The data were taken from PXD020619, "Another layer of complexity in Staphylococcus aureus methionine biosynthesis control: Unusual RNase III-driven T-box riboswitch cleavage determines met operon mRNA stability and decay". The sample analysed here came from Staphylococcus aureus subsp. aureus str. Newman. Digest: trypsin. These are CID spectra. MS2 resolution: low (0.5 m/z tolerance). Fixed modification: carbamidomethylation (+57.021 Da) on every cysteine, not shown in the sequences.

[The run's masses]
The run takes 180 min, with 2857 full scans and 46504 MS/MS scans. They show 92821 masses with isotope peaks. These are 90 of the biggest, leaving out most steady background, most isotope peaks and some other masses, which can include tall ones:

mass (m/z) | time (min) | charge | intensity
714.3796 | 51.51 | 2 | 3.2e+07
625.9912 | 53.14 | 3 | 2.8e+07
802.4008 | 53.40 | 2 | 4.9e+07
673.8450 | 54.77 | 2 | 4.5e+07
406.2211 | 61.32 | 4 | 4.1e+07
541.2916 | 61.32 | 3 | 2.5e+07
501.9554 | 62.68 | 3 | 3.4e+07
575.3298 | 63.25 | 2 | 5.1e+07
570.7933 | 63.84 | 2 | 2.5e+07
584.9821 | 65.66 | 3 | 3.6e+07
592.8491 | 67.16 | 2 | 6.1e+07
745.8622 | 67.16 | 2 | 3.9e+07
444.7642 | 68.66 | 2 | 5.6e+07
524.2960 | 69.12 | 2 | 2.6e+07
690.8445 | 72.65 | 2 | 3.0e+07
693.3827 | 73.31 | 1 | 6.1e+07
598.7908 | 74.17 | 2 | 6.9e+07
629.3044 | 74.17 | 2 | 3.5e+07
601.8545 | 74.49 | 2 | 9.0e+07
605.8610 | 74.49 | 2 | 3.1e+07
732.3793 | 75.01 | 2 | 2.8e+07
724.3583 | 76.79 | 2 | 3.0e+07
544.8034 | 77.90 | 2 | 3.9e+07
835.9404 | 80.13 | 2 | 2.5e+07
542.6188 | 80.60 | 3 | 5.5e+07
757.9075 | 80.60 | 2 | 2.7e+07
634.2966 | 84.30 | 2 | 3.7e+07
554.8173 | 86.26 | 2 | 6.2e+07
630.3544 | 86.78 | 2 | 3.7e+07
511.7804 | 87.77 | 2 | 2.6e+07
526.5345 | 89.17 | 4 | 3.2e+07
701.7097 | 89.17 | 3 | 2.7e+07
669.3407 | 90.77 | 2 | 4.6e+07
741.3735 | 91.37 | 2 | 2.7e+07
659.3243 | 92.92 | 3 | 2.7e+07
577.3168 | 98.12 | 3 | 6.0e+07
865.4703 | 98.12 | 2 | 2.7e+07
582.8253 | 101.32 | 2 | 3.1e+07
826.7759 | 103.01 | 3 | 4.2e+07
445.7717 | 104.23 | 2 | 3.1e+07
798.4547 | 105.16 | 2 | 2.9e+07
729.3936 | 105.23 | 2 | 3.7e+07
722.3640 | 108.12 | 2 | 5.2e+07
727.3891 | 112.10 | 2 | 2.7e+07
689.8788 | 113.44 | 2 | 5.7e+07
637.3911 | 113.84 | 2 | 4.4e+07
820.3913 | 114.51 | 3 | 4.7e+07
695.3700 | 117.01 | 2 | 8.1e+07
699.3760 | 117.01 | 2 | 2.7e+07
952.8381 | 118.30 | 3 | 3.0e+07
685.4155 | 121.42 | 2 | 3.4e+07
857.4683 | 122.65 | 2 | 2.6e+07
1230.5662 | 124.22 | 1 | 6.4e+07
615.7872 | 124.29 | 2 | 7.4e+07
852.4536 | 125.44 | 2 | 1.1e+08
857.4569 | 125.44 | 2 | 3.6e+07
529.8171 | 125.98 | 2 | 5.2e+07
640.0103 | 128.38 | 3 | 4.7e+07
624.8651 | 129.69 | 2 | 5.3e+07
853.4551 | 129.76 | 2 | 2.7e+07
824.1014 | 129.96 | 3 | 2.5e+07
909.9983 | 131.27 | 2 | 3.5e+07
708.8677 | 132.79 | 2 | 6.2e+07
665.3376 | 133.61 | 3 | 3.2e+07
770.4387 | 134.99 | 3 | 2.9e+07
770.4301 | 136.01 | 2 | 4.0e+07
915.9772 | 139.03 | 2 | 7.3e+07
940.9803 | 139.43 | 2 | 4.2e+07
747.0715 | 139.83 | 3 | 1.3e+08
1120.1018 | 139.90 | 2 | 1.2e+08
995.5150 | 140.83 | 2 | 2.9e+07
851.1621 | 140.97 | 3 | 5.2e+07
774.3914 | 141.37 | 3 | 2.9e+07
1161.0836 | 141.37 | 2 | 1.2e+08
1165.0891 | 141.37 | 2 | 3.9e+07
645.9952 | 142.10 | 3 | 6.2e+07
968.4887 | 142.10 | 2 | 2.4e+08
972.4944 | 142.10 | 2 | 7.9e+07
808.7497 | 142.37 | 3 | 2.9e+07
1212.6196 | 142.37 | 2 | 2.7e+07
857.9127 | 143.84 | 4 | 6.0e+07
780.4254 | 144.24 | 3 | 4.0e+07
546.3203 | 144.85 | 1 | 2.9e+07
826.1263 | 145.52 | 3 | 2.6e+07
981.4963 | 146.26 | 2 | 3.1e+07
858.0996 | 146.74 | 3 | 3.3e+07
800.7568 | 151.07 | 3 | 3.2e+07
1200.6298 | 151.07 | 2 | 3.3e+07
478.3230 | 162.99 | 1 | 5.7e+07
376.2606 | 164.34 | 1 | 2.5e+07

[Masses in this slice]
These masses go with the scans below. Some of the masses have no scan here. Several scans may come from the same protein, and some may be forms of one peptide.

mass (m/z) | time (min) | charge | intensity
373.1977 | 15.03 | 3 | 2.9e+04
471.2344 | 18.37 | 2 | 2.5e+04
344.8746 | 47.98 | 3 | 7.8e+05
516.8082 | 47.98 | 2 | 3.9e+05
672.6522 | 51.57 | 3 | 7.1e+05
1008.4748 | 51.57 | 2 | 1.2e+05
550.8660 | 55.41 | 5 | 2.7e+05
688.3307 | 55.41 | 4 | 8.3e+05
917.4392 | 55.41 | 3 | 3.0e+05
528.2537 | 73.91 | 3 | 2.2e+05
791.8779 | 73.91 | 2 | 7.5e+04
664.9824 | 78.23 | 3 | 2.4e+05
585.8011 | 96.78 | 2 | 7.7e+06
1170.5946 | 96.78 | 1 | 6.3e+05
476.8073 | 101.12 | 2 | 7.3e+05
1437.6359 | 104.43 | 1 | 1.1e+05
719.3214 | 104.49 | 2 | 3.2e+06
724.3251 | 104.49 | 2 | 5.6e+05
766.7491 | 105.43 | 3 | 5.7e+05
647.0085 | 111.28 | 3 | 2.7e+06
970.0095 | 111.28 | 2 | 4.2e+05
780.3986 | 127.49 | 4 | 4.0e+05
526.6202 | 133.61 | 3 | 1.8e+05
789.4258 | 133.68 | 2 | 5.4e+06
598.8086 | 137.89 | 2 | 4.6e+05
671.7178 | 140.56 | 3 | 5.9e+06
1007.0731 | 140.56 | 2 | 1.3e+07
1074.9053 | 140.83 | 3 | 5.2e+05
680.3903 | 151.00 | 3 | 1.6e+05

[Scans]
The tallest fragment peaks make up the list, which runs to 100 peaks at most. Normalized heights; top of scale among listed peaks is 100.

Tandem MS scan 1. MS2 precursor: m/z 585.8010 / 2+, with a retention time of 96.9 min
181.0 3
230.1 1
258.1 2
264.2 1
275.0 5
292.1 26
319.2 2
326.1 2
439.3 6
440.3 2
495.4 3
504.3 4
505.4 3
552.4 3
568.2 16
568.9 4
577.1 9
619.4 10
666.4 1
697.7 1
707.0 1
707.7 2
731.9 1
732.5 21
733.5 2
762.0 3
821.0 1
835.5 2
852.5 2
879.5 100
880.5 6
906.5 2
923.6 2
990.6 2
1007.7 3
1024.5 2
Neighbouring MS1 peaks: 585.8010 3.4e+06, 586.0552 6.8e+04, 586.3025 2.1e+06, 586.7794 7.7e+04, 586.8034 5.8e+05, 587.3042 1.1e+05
Best match: YQFLNWATK (99%)
Labelled peaks:
319.2 y3 +ATK
619.4 y5 +NW
732.5 y6 +L
879.5 y7 +F
504.3 y8^2+ +Q
292.1 b2 +YQ
439.3 b3 +F
552.4 b4 +L
666.4 b5 +N
495.4 y8-18^2+
275.0 b2-17
264.2 a2
577.1 prec-18^2+
440.3 b3 iso1
733.5 y6 iso1
880.5 y7 iso1

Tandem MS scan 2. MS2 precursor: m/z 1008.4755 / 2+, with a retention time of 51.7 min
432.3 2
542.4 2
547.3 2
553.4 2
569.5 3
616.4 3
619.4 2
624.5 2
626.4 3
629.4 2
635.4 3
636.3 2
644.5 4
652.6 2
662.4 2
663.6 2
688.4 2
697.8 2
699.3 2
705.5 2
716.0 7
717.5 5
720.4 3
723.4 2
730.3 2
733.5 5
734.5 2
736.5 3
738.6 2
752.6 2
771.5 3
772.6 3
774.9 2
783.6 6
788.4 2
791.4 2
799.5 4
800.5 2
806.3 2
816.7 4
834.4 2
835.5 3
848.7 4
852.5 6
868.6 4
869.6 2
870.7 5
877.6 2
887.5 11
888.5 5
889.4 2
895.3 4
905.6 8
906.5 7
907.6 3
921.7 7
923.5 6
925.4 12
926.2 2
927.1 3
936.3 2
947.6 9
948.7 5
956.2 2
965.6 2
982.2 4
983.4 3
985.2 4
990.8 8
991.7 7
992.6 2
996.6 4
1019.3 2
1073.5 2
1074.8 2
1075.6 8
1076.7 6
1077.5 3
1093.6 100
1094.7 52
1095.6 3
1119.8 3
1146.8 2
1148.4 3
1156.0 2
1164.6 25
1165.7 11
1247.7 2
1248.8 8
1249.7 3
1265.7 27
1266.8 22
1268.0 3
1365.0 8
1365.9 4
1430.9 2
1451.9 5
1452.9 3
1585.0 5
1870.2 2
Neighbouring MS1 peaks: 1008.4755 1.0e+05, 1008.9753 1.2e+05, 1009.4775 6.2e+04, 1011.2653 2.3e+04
Best match: SSFENSVTAPAGNQGHGLDK (99%)
Labelled peaks:
432.3 y4
569.5 y5 +H
626.4 y6 +G
868.6 y8 +NQ
925.4 y9 +G
996.6 y10 +A
1093.6 y11 +P
1164.6 y12 +A
1265.7 y13 +T
1365.0 y14 +V
1451.9 y15 +S
783.6 y16^2+ +N
852.5 b8
923.5 b9 +A
1585.0 b16
736.5 y7-18
1075.6 y11-18
1247.7 y13-18
635.4 b6-17
733.5 b7-18
834.4 b8-18
835.5 b8-17
905.6 b9-18
869.6 y8 iso1
1094.7 y11 iso1
1165.7 y12 iso1
1266.8 y13 iso1
1365.9 y14 iso1
1452.9 y15 iso1

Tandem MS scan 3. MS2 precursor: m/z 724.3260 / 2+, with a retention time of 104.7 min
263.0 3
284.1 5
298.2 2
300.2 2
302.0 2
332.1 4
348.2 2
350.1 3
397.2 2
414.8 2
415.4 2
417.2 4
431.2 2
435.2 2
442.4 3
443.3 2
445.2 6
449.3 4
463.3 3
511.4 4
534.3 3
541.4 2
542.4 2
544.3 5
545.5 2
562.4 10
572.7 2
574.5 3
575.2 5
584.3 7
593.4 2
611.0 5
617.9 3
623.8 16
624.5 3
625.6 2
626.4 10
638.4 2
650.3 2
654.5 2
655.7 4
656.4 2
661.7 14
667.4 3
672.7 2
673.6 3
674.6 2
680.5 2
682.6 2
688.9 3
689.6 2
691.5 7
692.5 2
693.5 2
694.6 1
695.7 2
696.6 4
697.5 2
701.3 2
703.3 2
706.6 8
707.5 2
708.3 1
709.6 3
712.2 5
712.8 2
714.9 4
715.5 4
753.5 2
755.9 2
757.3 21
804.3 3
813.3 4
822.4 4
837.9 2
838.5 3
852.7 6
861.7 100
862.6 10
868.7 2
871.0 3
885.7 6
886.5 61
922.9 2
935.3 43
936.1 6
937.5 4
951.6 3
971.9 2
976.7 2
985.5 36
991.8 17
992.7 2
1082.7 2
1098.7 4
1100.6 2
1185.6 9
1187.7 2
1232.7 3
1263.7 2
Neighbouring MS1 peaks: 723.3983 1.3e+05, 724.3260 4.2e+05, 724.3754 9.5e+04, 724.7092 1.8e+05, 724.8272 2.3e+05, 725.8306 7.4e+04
Best match: FDSLVEMDYYR[+10.0083] (99%)
Labelled peaks:
348.2 y2 +YR[+10.0083]
511.4 y3 +Y
626.4 y4 +D
757.3 y5 +M
886.5 y6 +E
985.5 y7 +V
1098.7 y8 +L
1185.6 y9 +S
350.1 b3 +FDS
463.3 b4 +L
562.4 b5 +V
691.5 b6 +E
822.4 b7 +M
937.5 b8 +D
1100.6 b9 +Y
1263.7 b10 +Y
332.1 b3-18
445.2 b4-18
544.3 b5-18
534.3 a5
692.5 b6 iso1

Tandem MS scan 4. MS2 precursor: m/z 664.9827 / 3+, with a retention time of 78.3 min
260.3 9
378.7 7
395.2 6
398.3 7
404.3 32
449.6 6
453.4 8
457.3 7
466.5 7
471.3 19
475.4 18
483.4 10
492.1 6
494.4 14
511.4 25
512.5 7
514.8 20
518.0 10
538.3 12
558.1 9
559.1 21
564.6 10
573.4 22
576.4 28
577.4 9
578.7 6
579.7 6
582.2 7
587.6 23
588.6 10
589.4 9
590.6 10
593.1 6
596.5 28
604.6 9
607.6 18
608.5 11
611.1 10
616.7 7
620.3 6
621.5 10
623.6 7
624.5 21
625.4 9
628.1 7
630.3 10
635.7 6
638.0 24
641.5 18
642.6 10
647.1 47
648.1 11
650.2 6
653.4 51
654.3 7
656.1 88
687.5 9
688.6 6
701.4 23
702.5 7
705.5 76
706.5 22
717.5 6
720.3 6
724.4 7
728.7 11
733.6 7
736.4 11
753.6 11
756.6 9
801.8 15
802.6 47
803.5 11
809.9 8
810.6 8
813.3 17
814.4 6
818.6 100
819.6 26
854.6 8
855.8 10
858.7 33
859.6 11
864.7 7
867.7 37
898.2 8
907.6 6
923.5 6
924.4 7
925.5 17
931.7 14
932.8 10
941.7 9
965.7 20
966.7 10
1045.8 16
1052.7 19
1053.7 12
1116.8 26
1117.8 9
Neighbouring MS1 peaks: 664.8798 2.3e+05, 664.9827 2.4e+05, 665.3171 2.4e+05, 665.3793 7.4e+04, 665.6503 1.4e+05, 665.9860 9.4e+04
Best match: KHFDLN[+0.9840]GQSYTYYDLK (95%)
Labelled peaks:
260.3 y2 +LK
538.3 y4 +YD
701.4 y5 +Y
802.6 y6 +T
965.7 y7 +Y
1052.7 y8 +S
733.6 y12^2+
864.7 y14^2+ +FD
641.5 b5
756.6 b6 +N[+0.9840]
941.7 b8 +GQ
471.3 b8^2+
514.8 b9^2+ +S
596.5 b10^2+ +Y
647.1 b11^2+ +T
728.7 b12^2+ +Y
809.9 b13^2+ +Y
867.7 b14^2+ +D
511.4 b4-17
858.7 b14-18^2+
512.5 b4-17 iso1
702.5 y5 iso1
803.5 y6 iso1
966.7 y7 iso1
1053.7 y8 iso1

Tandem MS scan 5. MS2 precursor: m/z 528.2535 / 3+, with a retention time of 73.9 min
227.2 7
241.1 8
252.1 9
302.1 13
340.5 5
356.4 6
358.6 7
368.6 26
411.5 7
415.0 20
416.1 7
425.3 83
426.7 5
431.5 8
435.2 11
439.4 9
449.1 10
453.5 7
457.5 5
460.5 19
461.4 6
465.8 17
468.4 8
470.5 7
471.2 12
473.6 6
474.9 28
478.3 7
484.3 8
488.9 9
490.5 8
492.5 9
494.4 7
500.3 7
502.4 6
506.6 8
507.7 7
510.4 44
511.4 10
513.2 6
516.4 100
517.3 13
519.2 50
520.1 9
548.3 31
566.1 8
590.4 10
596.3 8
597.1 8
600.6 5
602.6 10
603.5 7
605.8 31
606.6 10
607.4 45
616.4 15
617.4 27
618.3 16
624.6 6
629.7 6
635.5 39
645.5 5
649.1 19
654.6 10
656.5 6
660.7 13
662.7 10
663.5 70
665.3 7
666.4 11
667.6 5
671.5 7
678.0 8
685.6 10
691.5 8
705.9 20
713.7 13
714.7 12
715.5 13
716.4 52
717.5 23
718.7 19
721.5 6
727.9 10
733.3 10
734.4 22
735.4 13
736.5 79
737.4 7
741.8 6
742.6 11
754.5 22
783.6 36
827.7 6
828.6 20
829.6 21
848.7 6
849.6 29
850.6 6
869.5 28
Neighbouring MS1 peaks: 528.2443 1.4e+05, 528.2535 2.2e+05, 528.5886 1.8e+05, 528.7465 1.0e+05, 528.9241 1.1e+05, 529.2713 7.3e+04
Best match: QEDDFVITDDHIK[+8.0142] (99%)
Labelled peaks:
635.5 y5
736.5 y6 +T
849.6 y7 +I
425.3 y7^2+
548.3 y9^2+ +FV
605.8 y10^2+ +D
663.5 y11^2+ +D
727.9 y12^2+ +E
734.4 b6
502.4 y4-18
241.1 b2-17
471.2 b4-17
716.4 b6-18
465.8 b8-18^2+ or y8-18^2+
474.9 y8^2+ or b8^2+
617.4 y5-18 or b5-18
717.5 b6-18 iso1
735.4 b6 iso1
737.4 y6 iso1
850.6 y7 iso1

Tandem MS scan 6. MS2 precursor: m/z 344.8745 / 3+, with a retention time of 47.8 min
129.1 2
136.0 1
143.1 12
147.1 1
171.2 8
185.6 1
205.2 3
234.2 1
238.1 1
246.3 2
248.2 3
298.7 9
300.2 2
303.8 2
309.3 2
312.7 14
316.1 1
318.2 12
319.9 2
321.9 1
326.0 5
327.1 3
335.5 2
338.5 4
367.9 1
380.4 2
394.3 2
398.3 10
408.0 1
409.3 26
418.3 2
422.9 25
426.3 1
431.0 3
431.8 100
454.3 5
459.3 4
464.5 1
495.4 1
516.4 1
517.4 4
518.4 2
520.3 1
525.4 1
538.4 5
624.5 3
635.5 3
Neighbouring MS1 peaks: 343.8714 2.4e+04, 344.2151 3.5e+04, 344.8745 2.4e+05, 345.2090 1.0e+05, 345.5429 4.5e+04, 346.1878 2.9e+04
Best match: GLKVPEYVK (99%)
Labelled peaks:
246.3 y2 +VK
409.3 y3 +Y
205.2 y3^2+
538.4 y4 +E
635.5 y5 +P
318.2 y5^2+
431.8 y7^2+ +KV
171.2 b2 +GL
398.3 b4 +KV
248.2 b5^2+ +P
624.5 b6 +E
312.7 b6^2+
422.9 y7-18^2+
143.1 a2

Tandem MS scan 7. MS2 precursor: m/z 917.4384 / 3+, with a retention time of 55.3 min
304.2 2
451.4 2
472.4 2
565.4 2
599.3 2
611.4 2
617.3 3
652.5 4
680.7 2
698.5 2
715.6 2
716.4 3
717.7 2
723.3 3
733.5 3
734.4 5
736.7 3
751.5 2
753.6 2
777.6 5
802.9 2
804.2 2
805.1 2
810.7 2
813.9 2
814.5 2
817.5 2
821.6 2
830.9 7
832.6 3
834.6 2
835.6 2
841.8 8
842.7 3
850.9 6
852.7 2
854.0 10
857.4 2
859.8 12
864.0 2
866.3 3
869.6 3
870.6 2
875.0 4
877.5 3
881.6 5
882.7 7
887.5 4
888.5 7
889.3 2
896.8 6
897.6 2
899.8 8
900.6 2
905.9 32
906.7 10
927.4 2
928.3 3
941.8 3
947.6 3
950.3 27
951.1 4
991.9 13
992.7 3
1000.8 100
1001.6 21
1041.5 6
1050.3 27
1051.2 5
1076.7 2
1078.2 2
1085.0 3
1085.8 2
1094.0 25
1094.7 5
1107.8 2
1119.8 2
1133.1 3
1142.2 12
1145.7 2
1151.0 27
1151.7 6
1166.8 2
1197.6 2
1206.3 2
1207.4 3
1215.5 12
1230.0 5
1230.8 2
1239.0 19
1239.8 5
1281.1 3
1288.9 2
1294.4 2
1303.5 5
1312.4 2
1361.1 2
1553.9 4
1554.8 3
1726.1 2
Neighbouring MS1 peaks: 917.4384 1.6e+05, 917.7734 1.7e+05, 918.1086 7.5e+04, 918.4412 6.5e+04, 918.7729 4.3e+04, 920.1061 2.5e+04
Best match: SSFENSVTAPAGNQGHGLDKSEFDKK (99%)
Labelled peaks:
881.6 y7
1303.5 y11
950.3 y18^2+
1000.8 y19^2+ +T
1050.3 y20^2+ +V
1094.0 y21^2+ +S
1151.0 y22^2+ +N
1215.5 y23^2+ +E
859.8 y24^3+ +F
451.4 b4
751.5 b7 +NSV
1239.0 b24^2+
905.9 y17-18^2+ or y17-17^2+
991.9 y19-18^2+ or y19-17^2+

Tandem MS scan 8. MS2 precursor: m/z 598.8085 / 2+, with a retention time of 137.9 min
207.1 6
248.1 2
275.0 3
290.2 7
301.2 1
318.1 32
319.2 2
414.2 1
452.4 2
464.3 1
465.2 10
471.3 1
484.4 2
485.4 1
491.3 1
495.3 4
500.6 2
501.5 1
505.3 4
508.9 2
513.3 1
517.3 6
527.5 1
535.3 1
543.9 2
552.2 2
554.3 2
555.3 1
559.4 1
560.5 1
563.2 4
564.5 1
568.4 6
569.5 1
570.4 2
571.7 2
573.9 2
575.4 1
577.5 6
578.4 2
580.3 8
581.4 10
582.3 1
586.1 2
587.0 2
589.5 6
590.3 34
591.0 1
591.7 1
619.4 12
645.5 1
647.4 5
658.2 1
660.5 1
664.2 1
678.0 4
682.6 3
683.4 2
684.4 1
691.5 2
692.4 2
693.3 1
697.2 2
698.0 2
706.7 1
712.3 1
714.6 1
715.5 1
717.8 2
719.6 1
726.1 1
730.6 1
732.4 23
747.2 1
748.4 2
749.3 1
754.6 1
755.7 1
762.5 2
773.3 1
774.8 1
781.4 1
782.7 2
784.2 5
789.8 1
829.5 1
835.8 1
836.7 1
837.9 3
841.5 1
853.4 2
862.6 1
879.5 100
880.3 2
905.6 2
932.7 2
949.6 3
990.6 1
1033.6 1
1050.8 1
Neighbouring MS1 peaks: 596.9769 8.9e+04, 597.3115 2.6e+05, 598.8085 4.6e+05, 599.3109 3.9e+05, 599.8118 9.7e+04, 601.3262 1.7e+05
Relative to scan 1, the neutral mass is about 26.01 Da heavier. The peaks in common include scan 1's y5, y6 and y7. Moved by the same mass: that scan's b2 to 318.1, b3 to 465.2.
Best match: [+26.0157]-YQFLNWATK (80%)
Labelled peaks:
248.1 y2 +TK
505.3 y4 +WA
619.4 y5 +N
732.4 y6 +L
879.5 y7 +F
318.1 b2 +[+26.0157]-YQ
465.2 b3 +F
949.6 b7
290.2 a2
880.3 y7 iso1

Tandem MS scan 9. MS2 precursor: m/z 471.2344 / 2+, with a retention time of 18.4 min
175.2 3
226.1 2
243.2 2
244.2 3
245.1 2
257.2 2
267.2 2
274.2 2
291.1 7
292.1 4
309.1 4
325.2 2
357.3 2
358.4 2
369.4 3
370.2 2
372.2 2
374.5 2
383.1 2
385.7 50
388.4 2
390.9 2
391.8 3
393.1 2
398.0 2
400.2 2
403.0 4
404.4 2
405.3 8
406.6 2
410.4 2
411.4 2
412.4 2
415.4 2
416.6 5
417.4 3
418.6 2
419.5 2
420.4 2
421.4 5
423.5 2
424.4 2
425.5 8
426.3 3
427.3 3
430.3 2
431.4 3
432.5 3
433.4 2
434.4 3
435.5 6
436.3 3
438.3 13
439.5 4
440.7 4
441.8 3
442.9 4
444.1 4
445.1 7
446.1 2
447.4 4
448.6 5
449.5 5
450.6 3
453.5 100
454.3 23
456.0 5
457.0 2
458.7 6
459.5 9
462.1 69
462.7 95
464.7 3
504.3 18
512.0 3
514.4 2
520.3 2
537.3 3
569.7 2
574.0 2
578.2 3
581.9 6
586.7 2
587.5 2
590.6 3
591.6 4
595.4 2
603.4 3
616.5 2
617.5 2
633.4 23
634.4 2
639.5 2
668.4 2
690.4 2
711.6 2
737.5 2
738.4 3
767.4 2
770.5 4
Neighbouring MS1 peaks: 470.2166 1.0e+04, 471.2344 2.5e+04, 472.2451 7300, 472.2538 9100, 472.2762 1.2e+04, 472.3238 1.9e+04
Best match: GNHEVMVR (99%)
Labelled peaks:
175.2 y1 +R
405.3 y3 +MV
504.3 y4 +V
633.4 y5 +E
770.5 y6 +H
385.7 y6^2+
438.3 b4
537.3 b5 +V
668.4 b6 +M
767.4 b7 +V
291.1 b3-18
520.3 b5-17
462.1 prec-18^2+
439.5 b4 iso1
634.4 y5 iso1

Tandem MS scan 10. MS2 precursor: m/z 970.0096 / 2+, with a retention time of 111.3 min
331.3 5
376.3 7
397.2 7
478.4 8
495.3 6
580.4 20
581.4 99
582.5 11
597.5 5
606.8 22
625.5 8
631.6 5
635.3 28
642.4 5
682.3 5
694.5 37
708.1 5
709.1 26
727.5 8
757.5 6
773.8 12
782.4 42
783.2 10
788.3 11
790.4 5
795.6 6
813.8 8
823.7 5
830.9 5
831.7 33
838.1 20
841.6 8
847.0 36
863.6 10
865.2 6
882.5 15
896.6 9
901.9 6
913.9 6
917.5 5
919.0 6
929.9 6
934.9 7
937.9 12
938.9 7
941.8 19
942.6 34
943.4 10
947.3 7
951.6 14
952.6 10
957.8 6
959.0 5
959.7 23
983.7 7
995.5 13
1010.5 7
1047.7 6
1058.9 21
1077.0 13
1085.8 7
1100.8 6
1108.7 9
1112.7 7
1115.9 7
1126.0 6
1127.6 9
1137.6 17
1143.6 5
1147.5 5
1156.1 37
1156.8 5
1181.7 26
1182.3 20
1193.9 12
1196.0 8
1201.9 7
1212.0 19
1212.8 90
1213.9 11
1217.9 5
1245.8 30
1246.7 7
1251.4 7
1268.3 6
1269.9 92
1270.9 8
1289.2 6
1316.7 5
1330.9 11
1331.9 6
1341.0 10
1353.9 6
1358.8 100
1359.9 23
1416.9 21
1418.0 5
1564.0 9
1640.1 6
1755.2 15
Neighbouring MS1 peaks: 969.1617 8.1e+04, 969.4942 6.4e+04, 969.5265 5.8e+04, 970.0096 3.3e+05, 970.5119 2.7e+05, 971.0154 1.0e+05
Best match: FVEFFGPGVQHLPLADR[+10.0083] (99%)
Labelled peaks:
581.4 y5
694.5 y6 +L
831.7 y7 +H
959.7 y8 +Q
1058.9 y9 +V
1115.9 y10 +G
1212.8 y11 +P
1269.9 y12 +G
1416.9 y13 +F
709.1 y13^2+
1564.0 y14 +F
782.4 y14^2+
847.0 y15^2+ +E
896.6 y16^2+ +V
376.3 b3 +FVE
727.5 b6 +FFG
1108.7 b10
1245.8 b11 +H
1358.8 b12 +L
1640.1 b15 +PLA
1755.2 b16 +D
942.6 y8-17
838.1 y15-18^2+
863.6 b8-18
642.4 a5
582.5 y5 iso1
943.4 y8-17 iso1
1213.9 y11 iso1
1246.7 b11 iso1
1270.9 y12 iso1
1359.9 b12 iso1
1418.0 y13 iso1

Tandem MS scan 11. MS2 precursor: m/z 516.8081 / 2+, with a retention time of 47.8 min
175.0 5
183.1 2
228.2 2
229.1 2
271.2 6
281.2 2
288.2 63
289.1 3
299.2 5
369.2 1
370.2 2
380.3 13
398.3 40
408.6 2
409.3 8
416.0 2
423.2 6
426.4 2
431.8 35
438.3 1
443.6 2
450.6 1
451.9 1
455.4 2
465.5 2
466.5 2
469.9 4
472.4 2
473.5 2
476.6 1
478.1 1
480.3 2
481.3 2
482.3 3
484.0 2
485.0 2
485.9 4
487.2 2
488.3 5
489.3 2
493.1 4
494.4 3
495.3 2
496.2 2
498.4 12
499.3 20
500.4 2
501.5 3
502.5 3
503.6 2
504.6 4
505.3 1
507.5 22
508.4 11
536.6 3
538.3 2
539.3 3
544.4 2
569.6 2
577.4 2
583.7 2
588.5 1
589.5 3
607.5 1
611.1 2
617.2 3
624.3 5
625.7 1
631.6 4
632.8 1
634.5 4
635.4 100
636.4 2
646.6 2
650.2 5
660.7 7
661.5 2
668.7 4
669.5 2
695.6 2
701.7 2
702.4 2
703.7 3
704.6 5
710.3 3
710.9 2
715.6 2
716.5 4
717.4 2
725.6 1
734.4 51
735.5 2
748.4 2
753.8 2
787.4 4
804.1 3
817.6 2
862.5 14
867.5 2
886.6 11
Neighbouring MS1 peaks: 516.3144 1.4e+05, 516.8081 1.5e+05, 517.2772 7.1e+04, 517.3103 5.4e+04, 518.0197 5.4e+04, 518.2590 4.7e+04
Same neutral mass as scan 6, in a different charge state and at about the same time. Shared peaks include scan 6's b4, b6, y3, y5 and y7^2+.
Best match: GLKVPEYVK (99%)
Labelled peaks:
409.3 y3 +YVK
635.4 y5 +PE
734.4 y6 +V
862.5 y7 +K
431.8 y7^2+
299.2 b3 +GLK
398.3 b4 +V
624.3 b6 +PE
787.4 b7 +Y
886.6 b8 +V
716.5 y6-18
380.3 b4-18
271.2 a3
507.5 prec-18^2+
636.4 y5 iso1
735.5 y6 iso1

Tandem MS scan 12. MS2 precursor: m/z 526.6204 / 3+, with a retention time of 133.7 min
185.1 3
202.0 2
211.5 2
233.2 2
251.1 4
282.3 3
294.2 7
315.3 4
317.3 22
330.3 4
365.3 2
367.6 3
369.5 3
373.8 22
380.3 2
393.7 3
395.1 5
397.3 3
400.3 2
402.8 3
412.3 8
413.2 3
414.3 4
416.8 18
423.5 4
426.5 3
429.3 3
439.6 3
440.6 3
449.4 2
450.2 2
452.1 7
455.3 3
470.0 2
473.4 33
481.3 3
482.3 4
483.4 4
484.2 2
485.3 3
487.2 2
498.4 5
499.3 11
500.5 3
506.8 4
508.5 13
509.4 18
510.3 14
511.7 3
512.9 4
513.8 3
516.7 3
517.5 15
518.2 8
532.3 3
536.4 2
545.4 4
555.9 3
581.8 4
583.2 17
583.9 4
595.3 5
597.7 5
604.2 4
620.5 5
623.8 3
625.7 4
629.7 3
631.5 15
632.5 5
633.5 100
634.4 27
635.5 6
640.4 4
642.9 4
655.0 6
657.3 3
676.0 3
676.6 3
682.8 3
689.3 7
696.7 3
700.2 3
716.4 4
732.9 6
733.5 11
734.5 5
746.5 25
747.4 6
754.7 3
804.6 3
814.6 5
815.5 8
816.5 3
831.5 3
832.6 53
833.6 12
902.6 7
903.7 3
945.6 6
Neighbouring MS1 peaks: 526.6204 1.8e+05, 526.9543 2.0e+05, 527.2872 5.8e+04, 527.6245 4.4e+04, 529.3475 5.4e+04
Best match: SNLVMMGVLPLEFK (99%)
Labelled peaks:
294.2 y2 +FK
536.4 y4 +LE
633.5 y5 +P
317.3 y5^2+
746.5 y6 +L
373.8 y6^2+
902.6 y8 +GV
517.5 y9^2+ +M
583.2 y10^2+ +M
315.3 b3 +SNL
414.3 b4 +V
545.4 b5 +M
733.5 b7 +MG
832.6 b8 +V
416.8 b8^2+
945.6 b9 +L
473.4 b9^2+
508.5 y9-18^2+
815.5 b8-17
634.4 y5 iso1
734.5 b7 iso1
747.4 y6 iso1
816.5 b8-17 iso1
833.6 b8 iso1
903.7 y8 iso1

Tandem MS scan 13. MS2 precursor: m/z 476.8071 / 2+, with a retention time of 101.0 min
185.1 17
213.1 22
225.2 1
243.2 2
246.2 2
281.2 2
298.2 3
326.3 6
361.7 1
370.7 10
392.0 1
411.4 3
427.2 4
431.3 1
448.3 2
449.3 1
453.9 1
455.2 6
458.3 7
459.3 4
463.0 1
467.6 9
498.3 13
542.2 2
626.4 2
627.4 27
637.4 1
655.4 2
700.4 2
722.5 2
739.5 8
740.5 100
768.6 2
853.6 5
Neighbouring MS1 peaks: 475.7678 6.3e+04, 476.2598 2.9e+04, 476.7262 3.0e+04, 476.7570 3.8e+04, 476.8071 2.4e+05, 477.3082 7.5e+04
Best match: VLLESLLR[+10.0083] (99%)
Labelled peaks:
185.1 y1 +R[+10.0083]
411.4 y3 +LL
498.3 y4 +S
627.4 y5 +E
740.5 y6 +L
370.7 y6^2+
853.6 y7 +L
213.1 b2 +VL
326.3 b3 +L
455.2 b4 +E
655.4 b6 +SL
281.2 y2-17
722.5 y6-18
637.4 b6-18
467.6 prec-18^2+

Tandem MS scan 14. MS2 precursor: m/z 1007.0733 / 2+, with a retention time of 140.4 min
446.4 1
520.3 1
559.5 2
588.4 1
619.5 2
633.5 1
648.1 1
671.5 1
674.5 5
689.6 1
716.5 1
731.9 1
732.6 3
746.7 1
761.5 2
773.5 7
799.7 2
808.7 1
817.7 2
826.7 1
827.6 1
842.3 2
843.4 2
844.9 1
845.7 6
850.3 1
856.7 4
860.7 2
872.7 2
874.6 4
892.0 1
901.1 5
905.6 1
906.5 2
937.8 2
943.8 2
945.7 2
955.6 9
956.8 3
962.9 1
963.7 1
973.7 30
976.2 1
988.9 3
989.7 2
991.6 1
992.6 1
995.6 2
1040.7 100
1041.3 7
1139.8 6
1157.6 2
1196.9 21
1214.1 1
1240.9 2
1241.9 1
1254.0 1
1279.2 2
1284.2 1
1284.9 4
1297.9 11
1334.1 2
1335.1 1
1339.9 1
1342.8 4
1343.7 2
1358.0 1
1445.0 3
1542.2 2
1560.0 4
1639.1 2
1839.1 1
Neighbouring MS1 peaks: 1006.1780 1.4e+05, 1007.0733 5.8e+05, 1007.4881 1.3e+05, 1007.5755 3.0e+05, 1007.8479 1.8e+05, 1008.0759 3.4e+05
Best match: VILQDFTGVPAVVDLASLR (99%)
Labelled peaks:
674.5 y6
773.5 y7 +V
1040.7 y10 +PAV
1139.8 y11 +V
1196.9 y12 +G
1297.9 y13 +T
1445.0 y14 +F
1560.0 y15 +D
901.1 y17^2+ +LQ
817.7 b7
874.6 b8 +G
973.7 b9 +V
1240.9 b12 +PAV
1339.9 b13 +V
1639.1 b16 +DLA
856.7 b8-18
955.6 b9-18
956.8 b9-18 iso1
1241.9 b12 iso1

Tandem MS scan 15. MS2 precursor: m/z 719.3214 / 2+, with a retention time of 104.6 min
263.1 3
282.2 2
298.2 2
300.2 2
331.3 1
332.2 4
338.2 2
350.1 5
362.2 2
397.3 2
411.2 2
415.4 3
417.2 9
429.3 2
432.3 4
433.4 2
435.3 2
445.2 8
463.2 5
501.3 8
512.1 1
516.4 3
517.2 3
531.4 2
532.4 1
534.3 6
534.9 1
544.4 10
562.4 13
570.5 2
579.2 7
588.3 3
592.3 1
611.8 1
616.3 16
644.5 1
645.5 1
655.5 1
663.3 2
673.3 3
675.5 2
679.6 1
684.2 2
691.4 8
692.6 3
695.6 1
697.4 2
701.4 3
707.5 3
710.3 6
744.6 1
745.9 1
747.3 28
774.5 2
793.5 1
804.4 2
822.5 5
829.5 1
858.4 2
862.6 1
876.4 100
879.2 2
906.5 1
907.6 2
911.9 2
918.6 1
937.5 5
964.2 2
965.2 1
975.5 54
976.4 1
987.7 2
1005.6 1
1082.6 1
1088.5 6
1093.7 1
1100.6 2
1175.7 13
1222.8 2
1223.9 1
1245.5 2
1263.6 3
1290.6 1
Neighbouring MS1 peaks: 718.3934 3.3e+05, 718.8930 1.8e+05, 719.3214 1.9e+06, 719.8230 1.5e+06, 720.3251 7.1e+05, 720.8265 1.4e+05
Relative to scan 3, this peptide measures about 10.01 Da lighter. Shared peaks include scan 3's b3, b4, b5, b6, b7, b8, b9 and b10. Moved by the same mass: that scan's y2 to 338.2, y3 to 501.3, y4 to 616.3, y5 to 747.3, y6 to 876.4.
Best match: FDSLVEMDYYR (99%)
Labelled peaks:
338.2 y2 +YR
501.3 y3 +Y
616.3 y4 +D
747.3 y5 +M
876.4 y6 +E
975.5 y7 +V
1088.5 y8 +L
1175.7 y9 +S
588.3 y9^2+
263.1 b2 +FD
350.1 b3 +S
463.2 b4 +L
562.4 b5 +V
691.4 b6 +E
822.5 b7 +M
937.5 b8 +D
1100.6 b9 +Y
1263.6 b10 +Y
858.4 y6-18
332.2 b3-18
445.2 b4-18
544.4 b5-18
673.3 b6-18
534.3 a5
710.3 prec-18^2+
976.4 y7 iso1

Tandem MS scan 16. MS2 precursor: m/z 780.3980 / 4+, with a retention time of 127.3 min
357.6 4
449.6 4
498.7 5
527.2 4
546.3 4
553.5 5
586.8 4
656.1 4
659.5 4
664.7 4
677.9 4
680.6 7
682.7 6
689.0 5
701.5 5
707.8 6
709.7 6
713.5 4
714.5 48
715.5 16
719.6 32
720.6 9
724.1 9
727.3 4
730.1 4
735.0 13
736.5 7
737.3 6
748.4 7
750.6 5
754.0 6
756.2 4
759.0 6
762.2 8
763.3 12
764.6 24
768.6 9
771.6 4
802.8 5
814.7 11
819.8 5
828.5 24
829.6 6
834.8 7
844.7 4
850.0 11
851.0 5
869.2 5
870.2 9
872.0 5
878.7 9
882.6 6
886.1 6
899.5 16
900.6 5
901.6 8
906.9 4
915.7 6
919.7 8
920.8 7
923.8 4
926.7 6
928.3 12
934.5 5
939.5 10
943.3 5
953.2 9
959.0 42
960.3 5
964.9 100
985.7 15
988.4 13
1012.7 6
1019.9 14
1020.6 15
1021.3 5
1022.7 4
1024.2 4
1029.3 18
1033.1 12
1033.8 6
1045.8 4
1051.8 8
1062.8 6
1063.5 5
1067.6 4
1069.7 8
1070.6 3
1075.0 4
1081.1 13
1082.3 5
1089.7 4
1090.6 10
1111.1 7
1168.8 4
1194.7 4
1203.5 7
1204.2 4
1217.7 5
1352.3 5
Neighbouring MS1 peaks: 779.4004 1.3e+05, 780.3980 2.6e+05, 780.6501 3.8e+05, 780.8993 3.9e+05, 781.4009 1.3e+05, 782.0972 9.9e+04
Best match: INPEVPVDLVIDHSVQVDSYANPEALER (90%)
Labelled peaks:
714.5 y6
828.5 y7 +N
899.5 y8 +A
964.9 y26^3+
553.5 b5
814.7 b15^2+
878.7 b16^2+ +Q
928.3 b17^2+ +V
985.7 b18^2+ +D
1029.3 b19^2+ +S
715.5 y6 iso1
829.6 y7 iso1
900.6 y8 iso1

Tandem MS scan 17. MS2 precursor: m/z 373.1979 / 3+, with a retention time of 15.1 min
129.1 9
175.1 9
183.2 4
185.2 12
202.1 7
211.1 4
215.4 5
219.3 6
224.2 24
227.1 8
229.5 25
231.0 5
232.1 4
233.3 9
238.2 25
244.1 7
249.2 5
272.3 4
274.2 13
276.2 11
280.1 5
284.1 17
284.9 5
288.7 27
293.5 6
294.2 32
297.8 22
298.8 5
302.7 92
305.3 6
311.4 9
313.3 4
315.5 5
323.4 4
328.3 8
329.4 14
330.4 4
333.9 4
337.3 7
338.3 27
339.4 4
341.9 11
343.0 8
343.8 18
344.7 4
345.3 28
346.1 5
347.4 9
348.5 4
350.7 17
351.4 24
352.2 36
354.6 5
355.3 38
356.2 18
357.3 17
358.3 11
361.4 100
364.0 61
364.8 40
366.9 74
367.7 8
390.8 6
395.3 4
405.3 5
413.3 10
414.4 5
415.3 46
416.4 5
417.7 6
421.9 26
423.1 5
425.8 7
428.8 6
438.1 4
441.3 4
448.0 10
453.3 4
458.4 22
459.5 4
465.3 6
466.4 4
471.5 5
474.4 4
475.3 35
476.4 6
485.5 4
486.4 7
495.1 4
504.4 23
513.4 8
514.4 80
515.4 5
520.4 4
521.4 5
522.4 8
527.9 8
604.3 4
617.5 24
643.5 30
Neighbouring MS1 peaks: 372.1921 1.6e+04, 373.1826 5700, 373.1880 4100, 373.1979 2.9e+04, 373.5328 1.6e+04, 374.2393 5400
Best match: R[+10.0083]GNHEVMVR[+10.0083] (99%)
Labelled peaks:
185.2 y1 +R[+10.0083]
415.3 y3 +MV
514.4 y4 +V
643.5 y5 +E
448.0 y7^2+ +NH
224.2 b2 +R[+10.0083]G
338.3 b3 +N
475.3 b4 +H
238.2 b4^2+
604.3 b5 +E
302.7 b5^2+
352.2 b6^2+ +V
416.4 y3 iso1
515.4 y4 iso1

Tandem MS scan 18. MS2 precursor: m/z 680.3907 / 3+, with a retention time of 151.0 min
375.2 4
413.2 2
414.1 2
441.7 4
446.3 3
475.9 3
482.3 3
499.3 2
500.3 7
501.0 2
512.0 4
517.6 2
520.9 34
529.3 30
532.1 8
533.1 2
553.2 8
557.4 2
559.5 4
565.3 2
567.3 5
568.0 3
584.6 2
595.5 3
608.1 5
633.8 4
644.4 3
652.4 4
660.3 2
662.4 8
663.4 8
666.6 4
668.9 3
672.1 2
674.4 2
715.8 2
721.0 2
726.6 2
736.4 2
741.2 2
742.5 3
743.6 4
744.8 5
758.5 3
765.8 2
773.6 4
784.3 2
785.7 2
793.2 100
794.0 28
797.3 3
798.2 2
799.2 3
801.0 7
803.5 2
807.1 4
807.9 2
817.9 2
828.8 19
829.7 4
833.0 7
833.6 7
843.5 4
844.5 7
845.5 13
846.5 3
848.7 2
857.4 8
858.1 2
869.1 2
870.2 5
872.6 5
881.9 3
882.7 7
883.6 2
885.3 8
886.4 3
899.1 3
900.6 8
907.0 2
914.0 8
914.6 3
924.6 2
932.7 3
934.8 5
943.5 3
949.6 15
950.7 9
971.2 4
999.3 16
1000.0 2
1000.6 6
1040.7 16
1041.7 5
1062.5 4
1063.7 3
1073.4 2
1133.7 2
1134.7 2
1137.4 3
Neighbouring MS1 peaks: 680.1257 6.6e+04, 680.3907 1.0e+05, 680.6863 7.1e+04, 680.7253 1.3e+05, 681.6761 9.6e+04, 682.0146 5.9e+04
Best match: unknown

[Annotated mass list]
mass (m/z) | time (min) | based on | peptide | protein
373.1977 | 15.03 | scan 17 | R[+10.0083]GNHEVMVR[+10.0083] | acnA
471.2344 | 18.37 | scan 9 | GNHEVMVR | acnA
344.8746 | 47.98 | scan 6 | GLKVPEYVK | acnA
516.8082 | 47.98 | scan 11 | GLKVPEYVK | acnA
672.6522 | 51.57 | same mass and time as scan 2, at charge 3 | SSFENSVTAPAGNQGHGLDK | acnA
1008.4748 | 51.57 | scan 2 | SSFENSVTAPAGNQGHGLDK | acnA
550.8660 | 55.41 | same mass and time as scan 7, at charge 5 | SSFENSVTAPAGNQGHGLDKSEFDKK | acnA
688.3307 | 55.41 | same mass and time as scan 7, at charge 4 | SSFENSVTAPAGNQGHGLDKSEFDKK | acnA
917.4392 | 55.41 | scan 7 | SSFENSVTAPAGNQGHGLDKSEFDKK | acnA
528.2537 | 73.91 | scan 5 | QEDDFVITDDHIK[+8.0142] | acnA
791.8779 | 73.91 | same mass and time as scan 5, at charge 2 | QEDDFVITDDHIK[+8.0142] | acnA
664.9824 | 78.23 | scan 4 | KHFDLN[+0.9840]GQSYTYYDLK | acnA
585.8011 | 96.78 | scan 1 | YQFLNWATK | acnA
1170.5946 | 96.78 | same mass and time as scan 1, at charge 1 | YQFLNWATK | acnA
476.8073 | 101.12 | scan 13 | VLLESLLR[+10.0083] | acnA
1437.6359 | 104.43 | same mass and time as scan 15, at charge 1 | FDSLVEMDYYR | acnA
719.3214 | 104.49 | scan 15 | FDSLVEMDYYR | acnA
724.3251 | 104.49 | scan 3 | FDSLVEMDYYR[+10.0083] | acnA
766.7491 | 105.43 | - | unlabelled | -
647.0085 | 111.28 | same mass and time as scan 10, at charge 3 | FVEFFGPGVQHLPLADR[+10.0083] | acnA
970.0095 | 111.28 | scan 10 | FVEFFGPGVQHLPLADR[+10.0083] | acnA
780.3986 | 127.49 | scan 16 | INPEVPVDLVIDHSVQVDSYANPEALER | acnA
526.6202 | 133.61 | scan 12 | SNLVMMGVLPLEFK | acnA
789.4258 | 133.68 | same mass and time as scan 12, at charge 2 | SNLVMMGVLPLEFK | acnA
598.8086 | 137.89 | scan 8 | [+26.0157]-YQFLNWATK (uncertain) | acnA, if the peptide is right
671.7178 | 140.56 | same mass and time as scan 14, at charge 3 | VILQDFTGVPAVVDLASLR | acnA
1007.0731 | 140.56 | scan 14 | VILQDFTGVPAVVDLASLR | acnA
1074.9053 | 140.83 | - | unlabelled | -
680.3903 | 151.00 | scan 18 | unlabelled | -

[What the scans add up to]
- Scans 1, 2, 3, 4, 5, 6, 7, 9, 10, 11, 12, 13, 14, 15, 16 and 17: 14 peptides of Aconitate hydratase A (acnA, P63433). These scans cover residues 11-26, 45-65, 86-104, 117-144, 157-165, 284-300, 392-417, 466-474, 719-727, 813-826 and 876-886 of its 901 residues. Scan 8 may belong here too.